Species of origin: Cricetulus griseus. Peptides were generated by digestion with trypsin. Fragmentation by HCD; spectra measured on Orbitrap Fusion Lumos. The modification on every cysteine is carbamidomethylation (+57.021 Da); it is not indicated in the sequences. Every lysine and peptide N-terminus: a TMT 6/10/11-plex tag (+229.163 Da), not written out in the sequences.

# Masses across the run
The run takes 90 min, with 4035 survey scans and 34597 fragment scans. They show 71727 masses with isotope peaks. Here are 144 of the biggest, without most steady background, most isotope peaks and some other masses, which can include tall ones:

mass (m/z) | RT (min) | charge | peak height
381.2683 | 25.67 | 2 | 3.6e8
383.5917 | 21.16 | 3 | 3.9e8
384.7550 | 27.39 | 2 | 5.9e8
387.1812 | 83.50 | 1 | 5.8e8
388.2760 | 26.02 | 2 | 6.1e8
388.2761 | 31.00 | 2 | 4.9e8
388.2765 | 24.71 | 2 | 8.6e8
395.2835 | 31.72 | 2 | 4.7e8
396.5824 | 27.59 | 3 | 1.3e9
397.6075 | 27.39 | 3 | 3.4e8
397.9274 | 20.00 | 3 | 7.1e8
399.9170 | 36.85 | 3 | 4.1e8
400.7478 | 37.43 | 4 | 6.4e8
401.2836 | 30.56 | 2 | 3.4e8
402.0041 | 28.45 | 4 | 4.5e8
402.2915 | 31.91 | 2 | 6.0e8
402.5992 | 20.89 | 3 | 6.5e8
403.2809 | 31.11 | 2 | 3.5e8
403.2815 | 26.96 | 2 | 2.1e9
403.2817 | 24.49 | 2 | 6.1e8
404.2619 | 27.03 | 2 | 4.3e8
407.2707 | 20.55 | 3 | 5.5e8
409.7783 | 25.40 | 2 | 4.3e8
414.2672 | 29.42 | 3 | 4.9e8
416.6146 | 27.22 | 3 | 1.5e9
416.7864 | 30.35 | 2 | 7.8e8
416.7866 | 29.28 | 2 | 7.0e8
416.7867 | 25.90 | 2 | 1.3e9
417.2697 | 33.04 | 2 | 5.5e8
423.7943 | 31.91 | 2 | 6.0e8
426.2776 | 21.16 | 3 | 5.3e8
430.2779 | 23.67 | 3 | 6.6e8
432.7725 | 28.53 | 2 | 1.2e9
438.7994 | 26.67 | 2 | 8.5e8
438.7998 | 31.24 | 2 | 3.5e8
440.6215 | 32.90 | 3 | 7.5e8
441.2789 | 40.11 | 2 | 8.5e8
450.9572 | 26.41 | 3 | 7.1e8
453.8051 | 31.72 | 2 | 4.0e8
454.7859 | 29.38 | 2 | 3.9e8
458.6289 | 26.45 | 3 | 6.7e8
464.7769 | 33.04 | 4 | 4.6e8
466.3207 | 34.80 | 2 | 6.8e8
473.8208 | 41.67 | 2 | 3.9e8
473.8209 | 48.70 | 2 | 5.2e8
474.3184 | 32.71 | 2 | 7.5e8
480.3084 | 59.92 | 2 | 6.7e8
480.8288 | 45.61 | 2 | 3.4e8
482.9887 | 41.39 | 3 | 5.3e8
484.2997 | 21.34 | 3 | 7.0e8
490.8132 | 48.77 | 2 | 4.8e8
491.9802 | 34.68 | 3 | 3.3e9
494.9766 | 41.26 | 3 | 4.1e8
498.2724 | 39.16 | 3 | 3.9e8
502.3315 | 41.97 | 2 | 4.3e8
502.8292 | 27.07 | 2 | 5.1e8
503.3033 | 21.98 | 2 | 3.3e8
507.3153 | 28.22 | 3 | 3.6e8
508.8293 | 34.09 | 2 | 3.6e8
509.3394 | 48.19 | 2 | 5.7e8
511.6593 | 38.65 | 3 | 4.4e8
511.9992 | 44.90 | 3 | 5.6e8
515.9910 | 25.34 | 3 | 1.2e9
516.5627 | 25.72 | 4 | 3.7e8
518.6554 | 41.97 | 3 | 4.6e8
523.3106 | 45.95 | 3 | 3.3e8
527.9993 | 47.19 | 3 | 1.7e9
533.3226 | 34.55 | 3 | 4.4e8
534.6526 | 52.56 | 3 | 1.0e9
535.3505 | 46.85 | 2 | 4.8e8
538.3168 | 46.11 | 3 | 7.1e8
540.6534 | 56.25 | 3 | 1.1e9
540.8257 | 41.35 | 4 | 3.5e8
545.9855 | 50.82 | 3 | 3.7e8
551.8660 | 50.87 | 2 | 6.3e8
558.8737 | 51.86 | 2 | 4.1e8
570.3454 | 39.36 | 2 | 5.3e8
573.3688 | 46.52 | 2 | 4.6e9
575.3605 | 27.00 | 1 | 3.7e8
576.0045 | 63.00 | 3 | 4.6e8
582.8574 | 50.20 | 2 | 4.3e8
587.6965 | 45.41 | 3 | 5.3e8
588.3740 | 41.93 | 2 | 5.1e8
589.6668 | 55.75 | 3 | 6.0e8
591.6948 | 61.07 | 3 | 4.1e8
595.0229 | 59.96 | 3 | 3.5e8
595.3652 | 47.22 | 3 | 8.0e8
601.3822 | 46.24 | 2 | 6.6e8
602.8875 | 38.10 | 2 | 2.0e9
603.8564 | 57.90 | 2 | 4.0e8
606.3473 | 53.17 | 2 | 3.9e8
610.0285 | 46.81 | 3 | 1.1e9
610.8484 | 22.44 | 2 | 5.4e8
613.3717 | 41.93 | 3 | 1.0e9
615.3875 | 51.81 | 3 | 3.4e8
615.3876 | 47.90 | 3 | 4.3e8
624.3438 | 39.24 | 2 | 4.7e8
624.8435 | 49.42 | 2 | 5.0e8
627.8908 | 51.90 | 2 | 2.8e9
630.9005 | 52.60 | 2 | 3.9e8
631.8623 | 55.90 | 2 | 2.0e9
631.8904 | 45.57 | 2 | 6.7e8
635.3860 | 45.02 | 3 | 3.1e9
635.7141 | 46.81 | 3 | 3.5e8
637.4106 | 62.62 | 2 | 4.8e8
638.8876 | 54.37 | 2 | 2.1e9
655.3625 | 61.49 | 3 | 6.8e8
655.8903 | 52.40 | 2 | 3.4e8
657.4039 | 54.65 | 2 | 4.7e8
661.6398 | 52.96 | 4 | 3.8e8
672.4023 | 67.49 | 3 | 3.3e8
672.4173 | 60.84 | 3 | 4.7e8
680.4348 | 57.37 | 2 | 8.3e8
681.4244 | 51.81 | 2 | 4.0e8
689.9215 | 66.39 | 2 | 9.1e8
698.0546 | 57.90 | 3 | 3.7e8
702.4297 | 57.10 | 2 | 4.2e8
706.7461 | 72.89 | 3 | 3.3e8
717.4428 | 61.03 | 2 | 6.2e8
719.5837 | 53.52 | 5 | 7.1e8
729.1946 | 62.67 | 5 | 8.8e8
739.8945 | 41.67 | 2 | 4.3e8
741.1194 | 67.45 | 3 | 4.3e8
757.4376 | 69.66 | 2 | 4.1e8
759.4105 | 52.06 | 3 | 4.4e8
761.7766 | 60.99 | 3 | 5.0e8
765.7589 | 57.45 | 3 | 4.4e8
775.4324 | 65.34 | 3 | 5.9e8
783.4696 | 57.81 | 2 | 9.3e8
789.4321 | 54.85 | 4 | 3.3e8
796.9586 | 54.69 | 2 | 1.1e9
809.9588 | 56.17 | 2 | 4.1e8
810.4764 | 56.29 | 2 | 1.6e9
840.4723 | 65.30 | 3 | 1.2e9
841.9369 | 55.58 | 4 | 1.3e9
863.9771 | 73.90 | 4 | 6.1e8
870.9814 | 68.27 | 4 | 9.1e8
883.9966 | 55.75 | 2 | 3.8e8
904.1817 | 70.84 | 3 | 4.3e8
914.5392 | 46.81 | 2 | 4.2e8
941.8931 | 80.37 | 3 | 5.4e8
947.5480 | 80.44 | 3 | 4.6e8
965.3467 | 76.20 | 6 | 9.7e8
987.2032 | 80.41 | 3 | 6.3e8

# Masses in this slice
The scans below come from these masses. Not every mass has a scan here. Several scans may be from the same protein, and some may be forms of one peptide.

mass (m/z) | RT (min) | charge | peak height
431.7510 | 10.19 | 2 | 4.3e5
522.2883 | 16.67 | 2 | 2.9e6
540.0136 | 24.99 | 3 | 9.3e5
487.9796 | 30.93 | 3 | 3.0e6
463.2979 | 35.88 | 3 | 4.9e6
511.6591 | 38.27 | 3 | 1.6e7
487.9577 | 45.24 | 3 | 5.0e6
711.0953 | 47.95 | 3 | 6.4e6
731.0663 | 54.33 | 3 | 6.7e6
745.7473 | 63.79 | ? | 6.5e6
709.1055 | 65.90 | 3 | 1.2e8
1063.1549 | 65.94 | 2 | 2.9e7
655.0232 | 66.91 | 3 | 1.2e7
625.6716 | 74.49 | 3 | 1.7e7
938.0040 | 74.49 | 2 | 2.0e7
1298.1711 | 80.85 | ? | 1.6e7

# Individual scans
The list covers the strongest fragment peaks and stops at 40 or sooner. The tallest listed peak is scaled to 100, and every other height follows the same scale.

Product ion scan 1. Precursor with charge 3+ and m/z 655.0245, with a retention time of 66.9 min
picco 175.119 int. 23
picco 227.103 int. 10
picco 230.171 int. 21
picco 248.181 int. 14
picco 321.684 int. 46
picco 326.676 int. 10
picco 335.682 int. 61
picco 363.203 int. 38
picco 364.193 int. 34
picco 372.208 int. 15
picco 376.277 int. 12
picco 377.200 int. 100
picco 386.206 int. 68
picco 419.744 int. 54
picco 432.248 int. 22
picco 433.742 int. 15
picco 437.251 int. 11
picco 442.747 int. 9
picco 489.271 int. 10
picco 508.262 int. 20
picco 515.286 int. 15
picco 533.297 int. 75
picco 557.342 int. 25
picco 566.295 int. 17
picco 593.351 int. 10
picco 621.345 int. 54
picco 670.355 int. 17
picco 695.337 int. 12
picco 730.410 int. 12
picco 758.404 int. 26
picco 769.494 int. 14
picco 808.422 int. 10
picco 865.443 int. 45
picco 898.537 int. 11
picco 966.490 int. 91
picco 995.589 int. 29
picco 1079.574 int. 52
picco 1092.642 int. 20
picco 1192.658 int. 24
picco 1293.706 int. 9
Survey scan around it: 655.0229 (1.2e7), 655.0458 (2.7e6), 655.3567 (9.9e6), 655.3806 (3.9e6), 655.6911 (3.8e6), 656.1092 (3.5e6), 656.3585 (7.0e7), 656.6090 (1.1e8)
Best candidate: MATHTLITGLEEYVR 0.99
Peaks accounted for:
picco 175.119 int. 23 [y(1)]
picco 227.103 int. 10 [?]
picco 230.171 int. 21 [tag ion]
picco 248.181 int. 14 [?]
picco 321.684 int. 46 [?]
picco 326.676 int. 10 [b(4)-H2O 2+]
picco 335.682 int. 61 [b(4) 2+]
picco 363.203 int. 38 [?]
picco 364.193 int. 34 [?]
picco 372.208 int. 15 [?]
picco 376.277 int. 12 [?]
picco 377.200 int. 100 [b(5)-H2O 2+]
picco 386.206 int. 68 [b(5) 2+]
picco 419.744 int. 54 [?]
picco 432.248 int. 22 [b(2)]
picco 433.742 int. 15 [b(6)-H2O 2+]
picco 437.251 int. 11 [y(3)]
picco 442.747 int. 9 [b(6) 2+]
picco 489.271 int. 10 [?]
picco 508.262 int. 20 [?]
picco 515.286 int. 15 [b(3)-H2O]
picco 533.297 int. 75 [b(3)]
picco 557.342 int. 25 [?]
picco 566.295 int. 17 [y(4)]
picco 593.351 int. 10 [?]
picco 621.345 int. 54 [?]
picco 670.355 int. 17 [b(4)]
picco 695.337 int. 12 [y(5)]
picco 730.410 int. 12 [?]
picco 758.404 int. 26 [?]
picco 769.494 int. 14 [?]
picco 808.422 int. 10 [y(6)]
picco 865.443 int. 45 [y(7)]
picco 898.537 int. 11 [?]
picco 966.490 int. 91 [y(8)]
picco 995.589 int. 29 [?]
picco 1079.574 int. 52 [y(9)]
picco 1092.642 int. 20 [?]
picco 1192.658 int. 24 [y(10)]
picco 1293.706 int. 9 [y(11)]

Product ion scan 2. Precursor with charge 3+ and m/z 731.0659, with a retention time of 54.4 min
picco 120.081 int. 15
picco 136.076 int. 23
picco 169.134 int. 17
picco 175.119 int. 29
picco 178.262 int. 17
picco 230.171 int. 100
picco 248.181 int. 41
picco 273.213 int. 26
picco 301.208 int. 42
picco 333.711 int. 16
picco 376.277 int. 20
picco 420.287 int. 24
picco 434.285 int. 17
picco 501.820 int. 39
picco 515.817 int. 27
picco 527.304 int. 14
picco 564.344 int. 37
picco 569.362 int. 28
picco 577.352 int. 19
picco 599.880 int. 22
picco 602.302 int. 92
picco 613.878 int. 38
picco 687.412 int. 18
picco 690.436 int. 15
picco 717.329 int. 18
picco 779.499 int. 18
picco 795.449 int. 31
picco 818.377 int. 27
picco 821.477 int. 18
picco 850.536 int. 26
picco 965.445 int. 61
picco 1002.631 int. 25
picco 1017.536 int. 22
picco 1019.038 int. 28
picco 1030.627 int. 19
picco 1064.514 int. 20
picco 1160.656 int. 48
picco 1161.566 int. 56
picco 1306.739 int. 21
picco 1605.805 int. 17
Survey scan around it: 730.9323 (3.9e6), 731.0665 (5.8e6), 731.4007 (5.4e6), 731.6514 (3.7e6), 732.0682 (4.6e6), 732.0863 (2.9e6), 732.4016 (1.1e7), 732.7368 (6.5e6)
Best candidate: VTRPLAYPVFTDGNQQR 0.99
Peaks accounted for:
picco 120.081 int. 15 [F immonium]
picco 136.076 int. 23 [Y immonium]
picco 169.134 int. 17 [?]
picco 175.119 int. 29 [y(1)]
picco 178.262 int. 17 [?]
picco 230.171 int. 100 [tag ion]
picco 248.181 int. 41 [?]
picco 273.213 int. 26 [?]
picco 301.208 int. 42 [?]
picco 333.711 int. 16 [b(4)-NH3 2+]
picco 376.277 int. 20 [?]
picco 420.287 int. 24 [?]
picco 434.285 int. 17 [b(6) 2+]
picco 501.820 int. 39 [?]
picco 515.817 int. 27 [b(7) 2+]
picco 527.304 int. 14 [?]
picco 564.344 int. 37 [b(8) 2+]
picco 569.362 int. 28 [b(3)-NH3]
picco 577.352 int. 19 [?]
picco 599.880 int. 22 [?]
picco 602.302 int. 92 [y(5)]
picco 613.878 int. 38 [b(9) 2+]
picco 687.412 int. 18 [b(10) 2+]
picco 690.436 int. 15 [?]
picco 717.329 int. 18 [y(6)]
picco 779.499 int. 18 [b(5)-NH3]
picco 795.449 int. 31 [b(12) 2+]
picco 818.377 int. 27 [y(7)]
picco 821.477 int. 18 [?]
picco 850.536 int. 26 [b(6)-NH3]
picco 965.445 int. 61 [y(8)]
picco 1002.631 int. 25 [a(7)]
picco 1017.536 int. 22 [?]
picco 1019.038 int. 28 [?]
picco 1030.627 int. 19 [b(7)]
picco 1064.514 int. 20 [y(9)]
picco 1160.656 int. 48 [?]
picco 1161.566 int. 56 [y(10)]
picco 1306.739 int. 21 [?]
picco 1605.805 int. 17 [y(14)]
Probable second peptide in the scan: APEIMLNSK, 2+, precursor 730.93. Ions: y(1) 376.277, b(3) 527.304, y(3) 577.352, y(4) 690.436, y(5) 821.477, y(8) 1160.656

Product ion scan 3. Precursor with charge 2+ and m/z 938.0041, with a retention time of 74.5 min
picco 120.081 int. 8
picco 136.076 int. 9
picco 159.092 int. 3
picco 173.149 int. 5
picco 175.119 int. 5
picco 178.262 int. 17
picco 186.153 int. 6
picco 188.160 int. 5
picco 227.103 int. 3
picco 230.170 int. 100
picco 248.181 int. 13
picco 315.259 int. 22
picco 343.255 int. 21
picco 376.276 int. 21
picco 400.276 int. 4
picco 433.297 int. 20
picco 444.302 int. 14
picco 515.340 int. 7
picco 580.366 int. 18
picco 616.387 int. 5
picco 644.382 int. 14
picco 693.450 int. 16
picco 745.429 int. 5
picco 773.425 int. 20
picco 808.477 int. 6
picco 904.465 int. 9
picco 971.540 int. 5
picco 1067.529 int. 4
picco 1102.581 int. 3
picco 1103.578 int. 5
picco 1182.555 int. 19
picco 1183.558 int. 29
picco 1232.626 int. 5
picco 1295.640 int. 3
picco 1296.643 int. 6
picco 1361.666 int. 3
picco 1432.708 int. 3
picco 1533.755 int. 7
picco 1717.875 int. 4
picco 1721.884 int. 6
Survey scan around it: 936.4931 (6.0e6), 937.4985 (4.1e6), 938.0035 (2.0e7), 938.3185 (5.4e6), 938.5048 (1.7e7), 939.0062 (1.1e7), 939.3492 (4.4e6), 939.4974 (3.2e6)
Best candidate: ITAEEMYDIFGK 0.99
Peaks accounted for:
picco 120.081 int. 8 [F immonium]
picco 136.076 int. 9 [Y immonium]
picco 159.092 int. 3 [?]
picco 173.149 int. 5 [?]
picco 175.119 int. 5 [?]
picco 178.262 int. 17 [?]
picco 186.153 int. 6 [?]
picco 188.160 int. 5 [?]
picco 227.103 int. 3 [?]
picco 230.170 int. 100 [tag ion]
picco 248.181 int. 13 [?]
picco 315.259 int. 22 [a(1)]
picco 343.255 int. 21 [b(1)]
picco 376.276 int. 21 [y(1)]
picco 400.276 int. 4 [?]
picco 433.297 int. 20 [y(2)]
picco 444.302 int. 14 [b(2)]
picco 515.340 int. 7 [b(3)]
picco 580.366 int. 18 [y(3)]
picco 616.387 int. 5 [a(4)]
picco 644.382 int. 14 [b(4)]
picco 693.450 int. 16 [y(4)]
picco 745.429 int. 5 [a(5)]
picco 773.425 int. 20 [b(5)]
picco 808.477 int. 6 [y(5)]
picco 904.465 int. 9 [b(6)]
picco 971.540 int. 5 [y(6)]
picco 1067.529 int. 4 [b(7)]
picco 1102.581 int. 3 [y(7)]
picco 1103.578 int. 5 [?]
picco 1182.555 int. 19 [b(8)]
picco 1183.558 int. 29 [?]
picco 1232.626 int. 5 [?]
picco 1295.640 int. 3 [b(9)]
picco 1296.643 int. 6 [?]
picco 1361.666 int. 3 [?]
picco 1432.708 int. 3 [?]
picco 1533.755 int. 7 [?]
picco 1717.875 int. 4 [?]
picco 1721.884 int. 6 [?]

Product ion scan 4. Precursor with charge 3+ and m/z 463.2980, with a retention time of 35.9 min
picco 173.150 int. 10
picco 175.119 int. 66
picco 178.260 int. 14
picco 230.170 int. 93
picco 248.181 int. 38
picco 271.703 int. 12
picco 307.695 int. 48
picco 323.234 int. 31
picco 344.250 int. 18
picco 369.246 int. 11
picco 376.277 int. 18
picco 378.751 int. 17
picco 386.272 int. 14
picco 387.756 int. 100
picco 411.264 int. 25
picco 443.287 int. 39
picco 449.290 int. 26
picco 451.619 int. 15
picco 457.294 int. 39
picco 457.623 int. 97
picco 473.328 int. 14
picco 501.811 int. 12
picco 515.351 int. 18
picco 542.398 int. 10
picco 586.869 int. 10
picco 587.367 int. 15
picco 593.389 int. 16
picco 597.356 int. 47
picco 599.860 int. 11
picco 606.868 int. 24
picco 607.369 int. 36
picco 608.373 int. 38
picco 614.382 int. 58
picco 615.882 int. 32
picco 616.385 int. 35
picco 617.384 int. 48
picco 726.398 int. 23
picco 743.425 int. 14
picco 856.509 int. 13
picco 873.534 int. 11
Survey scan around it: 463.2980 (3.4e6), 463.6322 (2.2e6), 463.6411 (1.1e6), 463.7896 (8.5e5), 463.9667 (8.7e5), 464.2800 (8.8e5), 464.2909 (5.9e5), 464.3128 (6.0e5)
Best candidate: RLDELKR 0.99
Peaks accounted for:
picco 173.150 int. 10 [?]
picco 175.119 int. 66 [y(1)]
picco 178.260 int. 14 [?]
picco 230.170 int. 93 [tag ion]
picco 248.181 int. 38 [?]
picco 271.703 int. 12 [?]
picco 307.695 int. 48 [b(3) 2+]
picco 323.234 int. 31 [y(3) 2+]
picco 344.250 int. 18 [?]
picco 369.246 int. 11 [?]
picco 376.277 int. 18 [?]
picco 378.751 int. 17 [y(4)-H2O 2+]
picco 386.272 int. 14 [b(1)]
picco 387.756 int. 100 [y(4) 2+]
picco 411.264 int. 25 [?]
picco 443.287 int. 39 [?]
picco 449.290 int. 26 [?]
picco 451.619 int. 15 [?]
picco 457.294 int. 39 [precursor-H2O 3+]
picco 457.623 int. 97 [precursor-NH3 3+]
picco 473.328 int. 14 [?]
picco 501.811 int. 12 [y(6) 2+]
picco 515.351 int. 18 [y(2)-NH3]
picco 542.398 int. 10 [?]
picco 586.869 int. 10 [?]
picco 587.367 int. 15 [?]
picco 593.389 int. 16 [?]
picco 597.356 int. 47 [b(3)-NH3]
picco 599.860 int. 11 [?]
picco 606.868 int. 24 [?]
picco 607.369 int. 36 [?]
picco 608.373 int. 38 [?]
picco 614.382 int. 58 [b(3)]
picco 615.882 int. 32 [?]
picco 616.385 int. 35 [?]
picco 617.384 int. 48 [?]
picco 726.398 int. 23 [b(4)-NH3]
picco 743.425 int. 14 [b(4)]
picco 856.509 int. 13 [b(5)]
picco 873.534 int. 11 [?]

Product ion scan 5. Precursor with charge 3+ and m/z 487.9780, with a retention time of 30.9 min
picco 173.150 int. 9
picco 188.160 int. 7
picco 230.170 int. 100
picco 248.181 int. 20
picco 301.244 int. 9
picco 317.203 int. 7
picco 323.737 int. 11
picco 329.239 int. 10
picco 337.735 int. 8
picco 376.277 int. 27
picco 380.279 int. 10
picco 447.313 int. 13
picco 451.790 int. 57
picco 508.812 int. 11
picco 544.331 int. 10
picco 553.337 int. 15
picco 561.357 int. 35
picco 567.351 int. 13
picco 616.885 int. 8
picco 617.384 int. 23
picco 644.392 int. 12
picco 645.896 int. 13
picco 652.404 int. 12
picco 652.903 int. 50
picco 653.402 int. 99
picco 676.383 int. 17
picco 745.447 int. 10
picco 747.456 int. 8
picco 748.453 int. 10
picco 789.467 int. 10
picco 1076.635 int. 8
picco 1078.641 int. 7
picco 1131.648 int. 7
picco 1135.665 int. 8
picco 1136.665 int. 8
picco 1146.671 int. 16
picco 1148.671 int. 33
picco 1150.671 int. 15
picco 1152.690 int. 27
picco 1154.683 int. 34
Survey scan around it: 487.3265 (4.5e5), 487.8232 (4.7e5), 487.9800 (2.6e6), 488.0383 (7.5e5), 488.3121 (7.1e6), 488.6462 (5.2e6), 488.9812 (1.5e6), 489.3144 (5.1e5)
Best candidate: VAAEEKK 0.80
Peaks accounted for:
picco 173.150 int. 9 [?]
picco 188.160 int. 7 [?]
picco 230.170 int. 100 [tag ion]
picco 248.181 int. 20 [?]
picco 301.244 int. 9 [a(1)]
picco 317.203 int. 7 [?]
picco 323.737 int. 11 [?]
picco 329.239 int. 10 [b(1)]
picco 337.735 int. 8 [?]
picco 376.277 int. 27 [y(1)]
picco 380.279 int. 10 [?]
picco 447.313 int. 13 [?]
picco 451.790 int. 57 [?]
picco 508.812 int. 11 [?]
picco 544.331 int. 10 [?]
picco 553.337 int. 15 [?]
picco 561.357 int. 35 [?]
picco 567.351 int. 13 [y(6) 2+]
picco 616.885 int. 8 [?]
picco 617.384 int. 23 [?]
picco 644.392 int. 12 [?]
picco 645.896 int. 13 [?]
picco 652.404 int. 12 [?]
picco 652.903 int. 50 [?]
picco 653.402 int. 99 [?]
picco 676.383 int. 17 [?]
picco 745.447 int. 10 [?]
picco 747.456 int. 8 [?]
picco 748.453 int. 10 [?]
picco 789.467 int. 10 [?]
picco 1076.635 int. 8 [?]
picco 1078.641 int. 7 [?]
picco 1131.648 int. 7 [?]
picco 1135.665 int. 8 [?]
picco 1136.665 int. 8 [?]
picco 1146.671 int. 16 [?]
picco 1148.671 int. 33 [?]
picco 1150.671 int. 15 [?]
picco 1152.690 int. 27 [?]
picco 1154.683 int. 34 [?]

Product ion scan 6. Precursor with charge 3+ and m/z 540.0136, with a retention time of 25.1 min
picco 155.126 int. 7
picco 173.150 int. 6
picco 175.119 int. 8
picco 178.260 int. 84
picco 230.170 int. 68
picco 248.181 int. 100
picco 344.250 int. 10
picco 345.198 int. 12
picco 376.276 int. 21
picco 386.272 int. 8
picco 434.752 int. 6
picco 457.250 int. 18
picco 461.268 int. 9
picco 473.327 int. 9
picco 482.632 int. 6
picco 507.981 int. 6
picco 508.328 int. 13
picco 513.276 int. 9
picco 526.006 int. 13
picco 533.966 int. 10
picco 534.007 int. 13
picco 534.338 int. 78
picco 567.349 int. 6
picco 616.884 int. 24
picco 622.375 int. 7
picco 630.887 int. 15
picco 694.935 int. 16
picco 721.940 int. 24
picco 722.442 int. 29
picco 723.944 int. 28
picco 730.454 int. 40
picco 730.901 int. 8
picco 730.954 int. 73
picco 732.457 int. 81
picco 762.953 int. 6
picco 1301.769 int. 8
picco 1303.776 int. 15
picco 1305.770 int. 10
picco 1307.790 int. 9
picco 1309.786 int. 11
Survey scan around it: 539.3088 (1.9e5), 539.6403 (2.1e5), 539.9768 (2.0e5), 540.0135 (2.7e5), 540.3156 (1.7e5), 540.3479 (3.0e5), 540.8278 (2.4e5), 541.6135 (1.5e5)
Best candidate: RVAAEEKK 0.50
Peaks accounted for:
picco 155.126 int. 7 [?]
picco 173.150 int. 6 [?]
picco 175.119 int. 8 [?]
picco 178.260 int. 84 [?]
picco 230.170 int. 68 [tag ion]
picco 248.181 int. 100 [?]
picco 344.250 int. 10 [?]
picco 345.198 int. 12 [?]
picco 376.276 int. 21 [y(1)]
picco 386.272 int. 8 [b(1)]
picco 434.752 int. 6 [?]
picco 457.250 int. 18 [?]
picco 461.268 int. 9 [?]
picco 473.327 int. 9 [?]
picco 482.632 int. 6 [?]
picco 507.981 int. 6 [?]
picco 508.328 int. 13 [?]
picco 513.276 int. 9 [?]
picco 526.006 int. 13 [?]
picco 533.966 int. 10 [?]
picco 534.007 int. 13 [precursor-H2O 3+]
picco 534.338 int. 78 [precursor-NH3 3+]
picco 567.349 int. 6 [y(6) 2+]
picco 616.884 int. 24 [y(7) 2+]
picco 622.375 int. 7 [?]
picco 630.887 int. 15 [?]
picco 694.935 int. 16 [?]
picco 721.940 int. 24 [?]
picco 722.442 int. 29 [?]
picco 723.944 int. 28 [?]
picco 730.454 int. 40 [?]
picco 730.901 int. 8 [?]
picco 730.954 int. 73 [?]
picco 732.457 int. 81 [?]
picco 762.953 int. 6 [?]
picco 1301.769 int. 8 [?]
picco 1303.776 int. 15 [?]
picco 1305.770 int. 10 [?]
picco 1307.790 int. 9 [?]
picco 1309.786 int. 11 [?]

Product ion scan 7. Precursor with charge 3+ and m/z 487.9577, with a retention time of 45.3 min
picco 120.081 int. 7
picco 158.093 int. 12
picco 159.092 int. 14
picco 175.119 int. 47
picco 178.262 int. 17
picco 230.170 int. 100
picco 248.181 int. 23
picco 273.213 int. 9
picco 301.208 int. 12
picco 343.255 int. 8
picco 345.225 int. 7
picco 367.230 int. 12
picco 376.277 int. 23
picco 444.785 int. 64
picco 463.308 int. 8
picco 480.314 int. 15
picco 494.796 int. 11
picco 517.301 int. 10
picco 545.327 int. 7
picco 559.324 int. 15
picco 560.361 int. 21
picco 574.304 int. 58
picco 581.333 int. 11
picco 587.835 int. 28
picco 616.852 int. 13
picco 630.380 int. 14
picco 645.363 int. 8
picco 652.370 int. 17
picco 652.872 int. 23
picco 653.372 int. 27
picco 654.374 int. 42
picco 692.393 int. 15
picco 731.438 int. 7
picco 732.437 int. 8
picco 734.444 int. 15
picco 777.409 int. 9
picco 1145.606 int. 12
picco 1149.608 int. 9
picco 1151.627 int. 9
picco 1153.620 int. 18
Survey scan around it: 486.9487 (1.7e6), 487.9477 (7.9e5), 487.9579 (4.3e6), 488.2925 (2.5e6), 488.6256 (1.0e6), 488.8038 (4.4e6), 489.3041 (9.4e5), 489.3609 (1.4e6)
Best candidate: ATGDWKGLR 0.99
Peaks accounted for:
picco 120.081 int. 7 [?]
picco 158.093 int. 12 [y(1)-NH3]
picco 159.092 int. 14 [W immonium]
picco 175.119 int. 47 [y(1)]
picco 178.262 int. 17 [?]
picco 230.170 int. 100 [tag ion]
picco 248.181 int. 23 [?]
picco 273.213 int. 9 [a(1)]
picco 301.208 int. 12 [b(1)]
picco 343.255 int. 8 [?]
picco 345.225 int. 7 [y(3)]
picco 367.230 int. 12 [?]
picco 376.277 int. 23 [?]
picco 444.785 int. 64 [y(5) 2+]
picco 463.308 int. 8 [?]
picco 480.314 int. 15 [?]
picco 494.796 int. 11 [?]
picco 517.301 int. 10 [?]
picco 545.327 int. 7 [?]
picco 559.324 int. 15 [b(6) 2+]
picco 560.361 int. 21 [?]
picco 574.304 int. 58 [b(4)]
picco 581.333 int. 11 [y(8) 2+]
picco 587.835 int. 28 [b(7) 2+]
picco 616.852 int. 13 [?]
picco 630.380 int. 14 [?]
picco 645.363 int. 8 [?]
picco 652.370 int. 17 [?]
picco 652.872 int. 23 [?]
picco 653.372 int. 27 [?]
picco 654.374 int. 42 [?]
picco 692.393 int. 15 [?]
picco 731.438 int. 7 [precursor 2+]
picco 732.437 int. 8 [?]
picco 734.444 int. 15 [?]
picco 777.409 int. 9 [?]
picco 1145.606 int. 12 [?]
picco 1149.608 int. 9 [?]
picco 1151.627 int. 9 [?]
picco 1153.620 int. 18 [?]

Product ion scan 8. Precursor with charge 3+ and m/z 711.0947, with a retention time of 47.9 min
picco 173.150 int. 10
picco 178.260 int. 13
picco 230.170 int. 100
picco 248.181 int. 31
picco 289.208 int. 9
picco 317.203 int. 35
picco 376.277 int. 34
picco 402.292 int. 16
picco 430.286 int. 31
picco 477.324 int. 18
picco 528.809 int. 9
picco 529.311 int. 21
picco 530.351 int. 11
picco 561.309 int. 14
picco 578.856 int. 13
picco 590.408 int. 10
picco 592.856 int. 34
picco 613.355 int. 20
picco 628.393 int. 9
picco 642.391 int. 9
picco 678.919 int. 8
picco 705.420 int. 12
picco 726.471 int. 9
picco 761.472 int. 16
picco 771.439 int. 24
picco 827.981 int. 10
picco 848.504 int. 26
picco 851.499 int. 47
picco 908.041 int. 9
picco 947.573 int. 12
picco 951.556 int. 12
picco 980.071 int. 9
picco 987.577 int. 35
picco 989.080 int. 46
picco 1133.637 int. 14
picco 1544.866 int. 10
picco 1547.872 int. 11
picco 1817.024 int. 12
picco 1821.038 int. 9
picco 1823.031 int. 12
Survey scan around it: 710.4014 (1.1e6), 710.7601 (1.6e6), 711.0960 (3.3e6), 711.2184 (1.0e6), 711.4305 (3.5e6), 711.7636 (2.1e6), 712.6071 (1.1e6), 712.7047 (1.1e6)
Best candidate: SLPNKGEVSGNLTK 0.90; SIPNKGEVSGNLTK 0.05
Peaks accounted for under the best match:
picco 173.150 int. 10 [?]
picco 178.260 int. 13 [?]
picco 230.170 int. 100 [tag ion]
picco 248.181 int. 31 [?]
picco 289.208 int. 9 [a(1)]
picco 317.203 int. 35 [b(1)]
picco 376.277 int. 34 [y(1)]
picco 402.292 int. 16 [a(2)]
picco 430.286 int. 31 [b(2)]
picco 477.324 int. 18 [y(2)]
picco 528.809 int. 9 [?]
picco 529.311 int. 21 [?]
picco 530.351 int. 11 [?]
picco 561.309 int. 14 [?]
picco 578.856 int. 13 [?]
picco 590.408 int. 10 [y(3)]
picco 592.856 int. 34 [b(7) 2+]
picco 613.355 int. 20 [?]
picco 628.393 int. 9 [?]
picco 642.391 int. 9 [b(8) 2+]
picco 678.919 int. 8 [?]
picco 705.420 int. 12 [precursor-NH3 3+]
picco 726.471 int. 9 [?]
picco 761.472 int. 16 [y(5)]
picco 771.439 int. 24 [b(11) 2+]
picco 827.981 int. 10 [b(12) 2+]
picco 848.504 int. 26 [y(6)]
picco 851.499 int. 47 [y(12) 2+]
picco 908.041 int. 9 [y(13) 2+]
picco 947.573 int. 12 [y(7)]
picco 951.556 int. 12 [?]
picco 980.071 int. 9 [?]
picco 987.577 int. 35 [?]
picco 989.080 int. 46 [?]
picco 1133.637 int. 14 [y(9)]
picco 1544.866 int. 10 [?]
picco 1547.872 int. 11 [?]
picco 1817.024 int. 12 [?]
picco 1821.038 int. 9 [?]
picco 1823.031 int. 12 [?]

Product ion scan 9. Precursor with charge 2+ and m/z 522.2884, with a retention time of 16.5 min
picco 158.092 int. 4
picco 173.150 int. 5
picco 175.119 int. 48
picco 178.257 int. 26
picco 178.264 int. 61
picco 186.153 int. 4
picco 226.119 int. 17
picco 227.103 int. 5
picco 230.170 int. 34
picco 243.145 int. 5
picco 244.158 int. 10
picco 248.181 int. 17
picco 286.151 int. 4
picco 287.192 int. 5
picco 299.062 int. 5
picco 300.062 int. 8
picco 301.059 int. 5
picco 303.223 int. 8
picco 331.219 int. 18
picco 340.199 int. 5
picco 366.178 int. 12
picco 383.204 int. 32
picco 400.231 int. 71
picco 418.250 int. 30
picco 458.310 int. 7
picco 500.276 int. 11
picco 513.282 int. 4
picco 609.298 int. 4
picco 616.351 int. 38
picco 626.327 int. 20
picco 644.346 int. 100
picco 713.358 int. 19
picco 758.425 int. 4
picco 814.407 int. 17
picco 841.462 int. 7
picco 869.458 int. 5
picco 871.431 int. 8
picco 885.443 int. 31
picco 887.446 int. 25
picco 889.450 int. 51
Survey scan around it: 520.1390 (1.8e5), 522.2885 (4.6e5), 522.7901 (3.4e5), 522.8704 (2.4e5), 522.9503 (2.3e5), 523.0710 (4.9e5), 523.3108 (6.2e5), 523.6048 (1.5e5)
Best candidate: TSPEPQR 0.95
Peaks accounted for:
picco 158.092 int. 4 [y(1)-NH3]
picco 173.150 int. 5 [?]
picco 175.119 int. 48 [y(1)]
picco 178.257 int. 26 [?]
picco 178.264 int. 61 [?]
picco 186.153 int. 4 [?]
picco 226.119 int. 17 [int PQ]
picco 227.103 int. 5 [int PE]
picco 230.170 int. 34 [tag ion]
picco 243.145 int. 5 [?]
picco 244.158 int. 10 [?]
picco 248.181 int. 17 [?]
picco 286.151 int. 4 [y(2)-NH3]
picco 287.192 int. 5 [?]
picco 299.062 int. 5 [?]
picco 300.062 int. 8 [?]
picco 301.059 int. 5 [?]
picco 303.223 int. 8 [a(1)]
picco 331.219 int. 18 [b(1)]
picco 340.199 int. 5 [?]
picco 366.178 int. 12 [?]
picco 383.204 int. 32 [y(3)-NH3]
picco 400.231 int. 71 [y(3)]
picco 418.250 int. 30 [b(2)]
picco 458.310 int. 7 [?]
picco 500.276 int. 11 [?]
picco 513.282 int. 4 [precursor-H2O 2+]
picco 609.298 int. 4 [y(5)-NH3]
picco 616.351 int. 38 [a(4)]
picco 626.327 int. 20 [y(5)]
picco 644.346 int. 100 [b(4)]
picco 713.358 int. 19 [y(6)]
picco 758.425 int. 4 [?]
picco 814.407 int. 17 [?]
picco 841.462 int. 7 [a(6)]
picco 869.458 int. 5 [b(6)]
picco 871.431 int. 8 [?]
picco 885.443 int. 31 [?]
picco 887.446 int. 25 [?]
picco 889.450 int. 51 [?]

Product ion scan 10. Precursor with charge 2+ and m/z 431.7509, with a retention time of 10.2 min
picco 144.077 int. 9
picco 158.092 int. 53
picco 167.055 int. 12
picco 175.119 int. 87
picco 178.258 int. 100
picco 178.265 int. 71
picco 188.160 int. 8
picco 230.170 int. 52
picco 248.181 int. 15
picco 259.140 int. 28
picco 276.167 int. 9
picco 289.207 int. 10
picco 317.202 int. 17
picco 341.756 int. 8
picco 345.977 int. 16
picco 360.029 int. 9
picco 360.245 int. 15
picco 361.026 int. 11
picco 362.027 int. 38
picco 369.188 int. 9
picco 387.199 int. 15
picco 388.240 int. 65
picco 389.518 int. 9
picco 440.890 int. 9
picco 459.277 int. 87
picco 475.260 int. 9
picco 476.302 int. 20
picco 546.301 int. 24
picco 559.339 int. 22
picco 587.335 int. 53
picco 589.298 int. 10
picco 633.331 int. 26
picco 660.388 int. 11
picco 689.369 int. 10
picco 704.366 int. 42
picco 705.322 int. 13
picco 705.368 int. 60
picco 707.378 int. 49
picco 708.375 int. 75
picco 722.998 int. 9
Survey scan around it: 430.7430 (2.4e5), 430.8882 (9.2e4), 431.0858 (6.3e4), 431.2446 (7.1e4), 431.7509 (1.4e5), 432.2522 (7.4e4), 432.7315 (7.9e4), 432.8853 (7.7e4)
Best candidate: SAGAATR 0.30; SAAGATR 0.05
Peaks accounted for under the best match:
picco 144.077 int. 9 [?]
picco 158.092 int. 53 [y(1)-NH3]
picco 167.055 int. 12 [?]
picco 175.119 int. 87 [y(1)]
picco 178.258 int. 100 [?]
picco 178.265 int. 71 [?]
picco 188.160 int. 8 [?]
picco 230.170 int. 52 [tag ion]
picco 248.181 int. 15 [?]
picco 259.140 int. 28 [y(2)-NH3]
picco 276.167 int. 9 [y(2)]
picco 289.207 int. 10 [a(1)]
picco 317.202 int. 17 [b(1)]
picco 341.756 int. 8 [?]
picco 345.977 int. 16 [?]
picco 360.029 int. 9 [?]
picco 360.245 int. 15 [a(2)]
picco 361.026 int. 11 [?]
picco 362.027 int. 38 [?]
picco 369.188 int. 9 [?]
picco 387.199 int. 15 [?]
picco 388.240 int. 65 [b(2)]
picco 389.518 int. 9 [?]
picco 440.890 int. 9 [?]
picco 459.277 int. 87 [?]
picco 475.260 int. 9 [y(5)]
picco 476.302 int. 20 [?]
picco 546.301 int. 24 [y(6)]
picco 559.339 int. 22 [a(5)]
picco 587.335 int. 53 [b(5)]
picco 589.298 int. 10 [?]
picco 633.331 int. 26 [?]
picco 660.388 int. 11 [?]
picco 689.369 int. 10 [?]
picco 704.366 int. 42 [?]
picco 705.322 int. 13 [?]
picco 705.368 int. 60 [?]
picco 707.378 int. 49 [?]
picco 708.375 int. 75 [?]
picco 722.998 int. 9 [?]

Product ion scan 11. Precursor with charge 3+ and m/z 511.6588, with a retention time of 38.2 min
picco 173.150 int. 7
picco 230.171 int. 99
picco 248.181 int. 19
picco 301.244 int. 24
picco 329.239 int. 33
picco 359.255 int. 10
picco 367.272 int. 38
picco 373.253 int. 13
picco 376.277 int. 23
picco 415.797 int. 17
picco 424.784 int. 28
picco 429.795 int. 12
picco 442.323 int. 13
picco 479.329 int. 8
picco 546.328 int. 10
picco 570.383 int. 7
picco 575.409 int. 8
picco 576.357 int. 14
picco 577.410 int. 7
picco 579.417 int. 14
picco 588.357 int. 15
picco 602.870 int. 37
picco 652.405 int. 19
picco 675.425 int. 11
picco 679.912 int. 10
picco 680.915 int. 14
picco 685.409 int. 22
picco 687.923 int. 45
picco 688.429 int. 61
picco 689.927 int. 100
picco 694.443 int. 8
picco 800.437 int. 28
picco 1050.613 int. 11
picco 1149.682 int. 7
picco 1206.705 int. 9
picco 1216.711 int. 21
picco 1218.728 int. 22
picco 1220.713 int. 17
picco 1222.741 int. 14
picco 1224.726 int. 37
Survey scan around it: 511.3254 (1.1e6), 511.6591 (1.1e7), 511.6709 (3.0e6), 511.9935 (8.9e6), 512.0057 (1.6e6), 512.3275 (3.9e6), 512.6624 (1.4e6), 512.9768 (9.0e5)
Best candidate: VLQDDKK 0.99
Peaks accounted for:
picco 173.150 int. 7 [?]
picco 230.171 int. 99 [tag ion]
picco 248.181 int. 19 [?]
picco 301.244 int. 24 [a(1)]
picco 329.239 int. 33 [b(1)]
picco 359.255 int. 10 [?]
picco 367.272 int. 38 [y(2) 2+]
picco 373.253 int. 13 [?]
picco 376.277 int. 23 [y(1)]
picco 415.797 int. 17 [?]
picco 424.784 int. 28 [y(3) 2+]
picco 429.795 int. 12 [?]
picco 442.323 int. 13 [b(2)]
picco 479.329 int. 8 [?]
picco 546.328 int. 10 [y(5) 2+]
picco 570.383 int. 7 [b(3)]
picco 575.409 int. 8 [?]
picco 576.357 int. 14 [?]
picco 577.410 int. 7 [?]
picco 579.417 int. 14 [?]
picco 588.357 int. 15 [?]
picco 602.870 int. 37 [y(6) 2+]
picco 652.405 int. 19 [?]
picco 675.425 int. 11 [?]
picco 679.912 int. 10 [?]
picco 680.915 int. 14 [?]
picco 685.409 int. 22 [b(4)]
picco 687.923 int. 45 [?]
picco 688.429 int. 61 [?]
picco 689.927 int. 100 [?]
picco 694.443 int. 8 [?]
picco 800.437 int. 28 [b(5)]
picco 1050.613 int. 11 [?]
picco 1149.682 int. 7 [?]
picco 1206.705 int. 9 [?]
picco 1216.711 int. 21 [?]
picco 1218.728 int. 22 [?]
picco 1220.713 int. 17 [?]
picco 1222.741 int. 14 [?]
picco 1224.726 int. 37 [?]

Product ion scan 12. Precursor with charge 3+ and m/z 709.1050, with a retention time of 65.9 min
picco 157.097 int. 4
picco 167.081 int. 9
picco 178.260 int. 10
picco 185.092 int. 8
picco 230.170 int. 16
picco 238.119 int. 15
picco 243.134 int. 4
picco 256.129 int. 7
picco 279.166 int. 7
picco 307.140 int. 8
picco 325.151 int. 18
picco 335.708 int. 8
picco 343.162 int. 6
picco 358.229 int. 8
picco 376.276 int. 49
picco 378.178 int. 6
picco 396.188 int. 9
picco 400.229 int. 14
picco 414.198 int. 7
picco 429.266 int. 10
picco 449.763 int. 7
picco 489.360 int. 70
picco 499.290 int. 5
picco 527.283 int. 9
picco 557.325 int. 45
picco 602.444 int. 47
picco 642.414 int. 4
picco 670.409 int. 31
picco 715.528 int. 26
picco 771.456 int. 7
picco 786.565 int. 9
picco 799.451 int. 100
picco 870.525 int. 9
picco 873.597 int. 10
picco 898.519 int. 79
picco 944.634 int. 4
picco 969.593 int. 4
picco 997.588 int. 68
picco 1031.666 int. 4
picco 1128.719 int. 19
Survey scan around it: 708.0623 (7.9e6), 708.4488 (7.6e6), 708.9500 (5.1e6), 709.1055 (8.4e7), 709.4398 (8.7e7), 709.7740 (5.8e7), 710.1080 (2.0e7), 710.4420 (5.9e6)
Best candidate: QAQIEVVPSASALIIK 0.99
Peaks accounted for:
picco 157.097 int. 4 [int PS-CO]
picco 167.081 int. 9 [int PS-H2O]
picco 178.260 int. 10 [?]
picco 185.092 int. 8 [int PS]
picco 230.170 int. 16 [tag ion]
picco 238.119 int. 15 [int PSA-H2O]
picco 243.134 int. 4 [int IE]
picco 256.129 int. 7 [int PSA]
picco 279.166 int. 7 [?]
picco 307.140 int. 8 [?]
picco 325.151 int. 18 [?]
picco 335.708 int. 8 [?]
picco 343.162 int. 6 [int PSAS]
picco 358.229 int. 8 [b(1)]
picco 376.276 int. 49 [y(1)]
picco 378.178 int. 6 [?]
picco 396.188 int. 9 [?]
picco 400.229 int. 14 [?]
picco 414.198 int. 7 [int PSASA]
picco 429.266 int. 10 [b(2)]
picco 449.763 int. 7 [?]
picco 489.360 int. 70 [y(2)]
picco 499.290 int. 5 [?]
picco 527.283 int. 9 [int PSASAL]
picco 557.325 int. 45 [b(3)]
picco 602.444 int. 47 [y(3)]
picco 642.414 int. 4 [a(4)]
picco 670.409 int. 31 [b(4)]
picco 715.528 int. 26 [y(4)]
picco 771.456 int. 7 [a(5)]
picco 786.565 int. 9 [y(5)]
picco 799.451 int. 100 [b(5)]
picco 870.525 int. 9 [a(6)]
picco 873.597 int. 10 [y(6)]
picco 898.519 int. 79 [b(6)]
picco 944.634 int. 4 [y(7)]
picco 969.593 int. 4 [a(7)]
picco 997.588 int. 68 [b(7)]
picco 1031.666 int. 4 [y(8)]
picco 1128.719 int. 19 [y(9)]

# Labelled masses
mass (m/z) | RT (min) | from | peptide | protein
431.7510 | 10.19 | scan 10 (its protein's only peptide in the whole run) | SAGAATR (only a guess) | Hapln4, if the peptide is right (rests on one peptide)
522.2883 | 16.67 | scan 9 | TSPEPQR | Bag6
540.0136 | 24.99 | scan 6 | RVAAEEKK (only a guess) | Atp5me, if the peptide is right
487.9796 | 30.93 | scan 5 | VAAEEKK (uncertain) | Atp5me, if the peptide is right
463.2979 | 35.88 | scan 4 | RLDELKR | Atp5me
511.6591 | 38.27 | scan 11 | VLQDDKK | Bag6
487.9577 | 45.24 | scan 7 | ATGDWKGLR | Rpl12
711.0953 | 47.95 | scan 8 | SLPNKGEVSGNLTK | gag
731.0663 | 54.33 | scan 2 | VTRPLAYPVFTDGNQQR | gag
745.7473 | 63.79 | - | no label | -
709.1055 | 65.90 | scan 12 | QAQIEVVPSASALIIK | Rpl12
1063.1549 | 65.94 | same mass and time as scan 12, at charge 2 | QAQIEVVPSASALIIK | Rpl12
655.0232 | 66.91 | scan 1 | MATHTLITGLEEYVR | Bag6
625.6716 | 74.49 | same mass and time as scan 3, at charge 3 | ITAEEMYDIFGK | Sf3b6
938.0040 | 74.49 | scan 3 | ITAEEMYDIFGK | Sf3b6
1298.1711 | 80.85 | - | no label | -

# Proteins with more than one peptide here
- Scans 1, 9 and 11: 3 peptides of Large proline-rich protein BAG6 (Bag6, A0A9J7J2H4). These scans cover residues 65-71, 869-883 and 1026-1032 of its 1195 residues.
- Scans 2 and 8: 2 peptides of Gag polyprotein (gag, A0A7T1TE35). These scans cover residues 229-245 and 364-377 of its 596 residues.
- Scans 7 and 12: 2 peptides of Large ribosomal subunit protein uL11 (Rpl12, A0A8C2M6V3). These scans cover residues 49-57 and 68-83 of its 172 residues.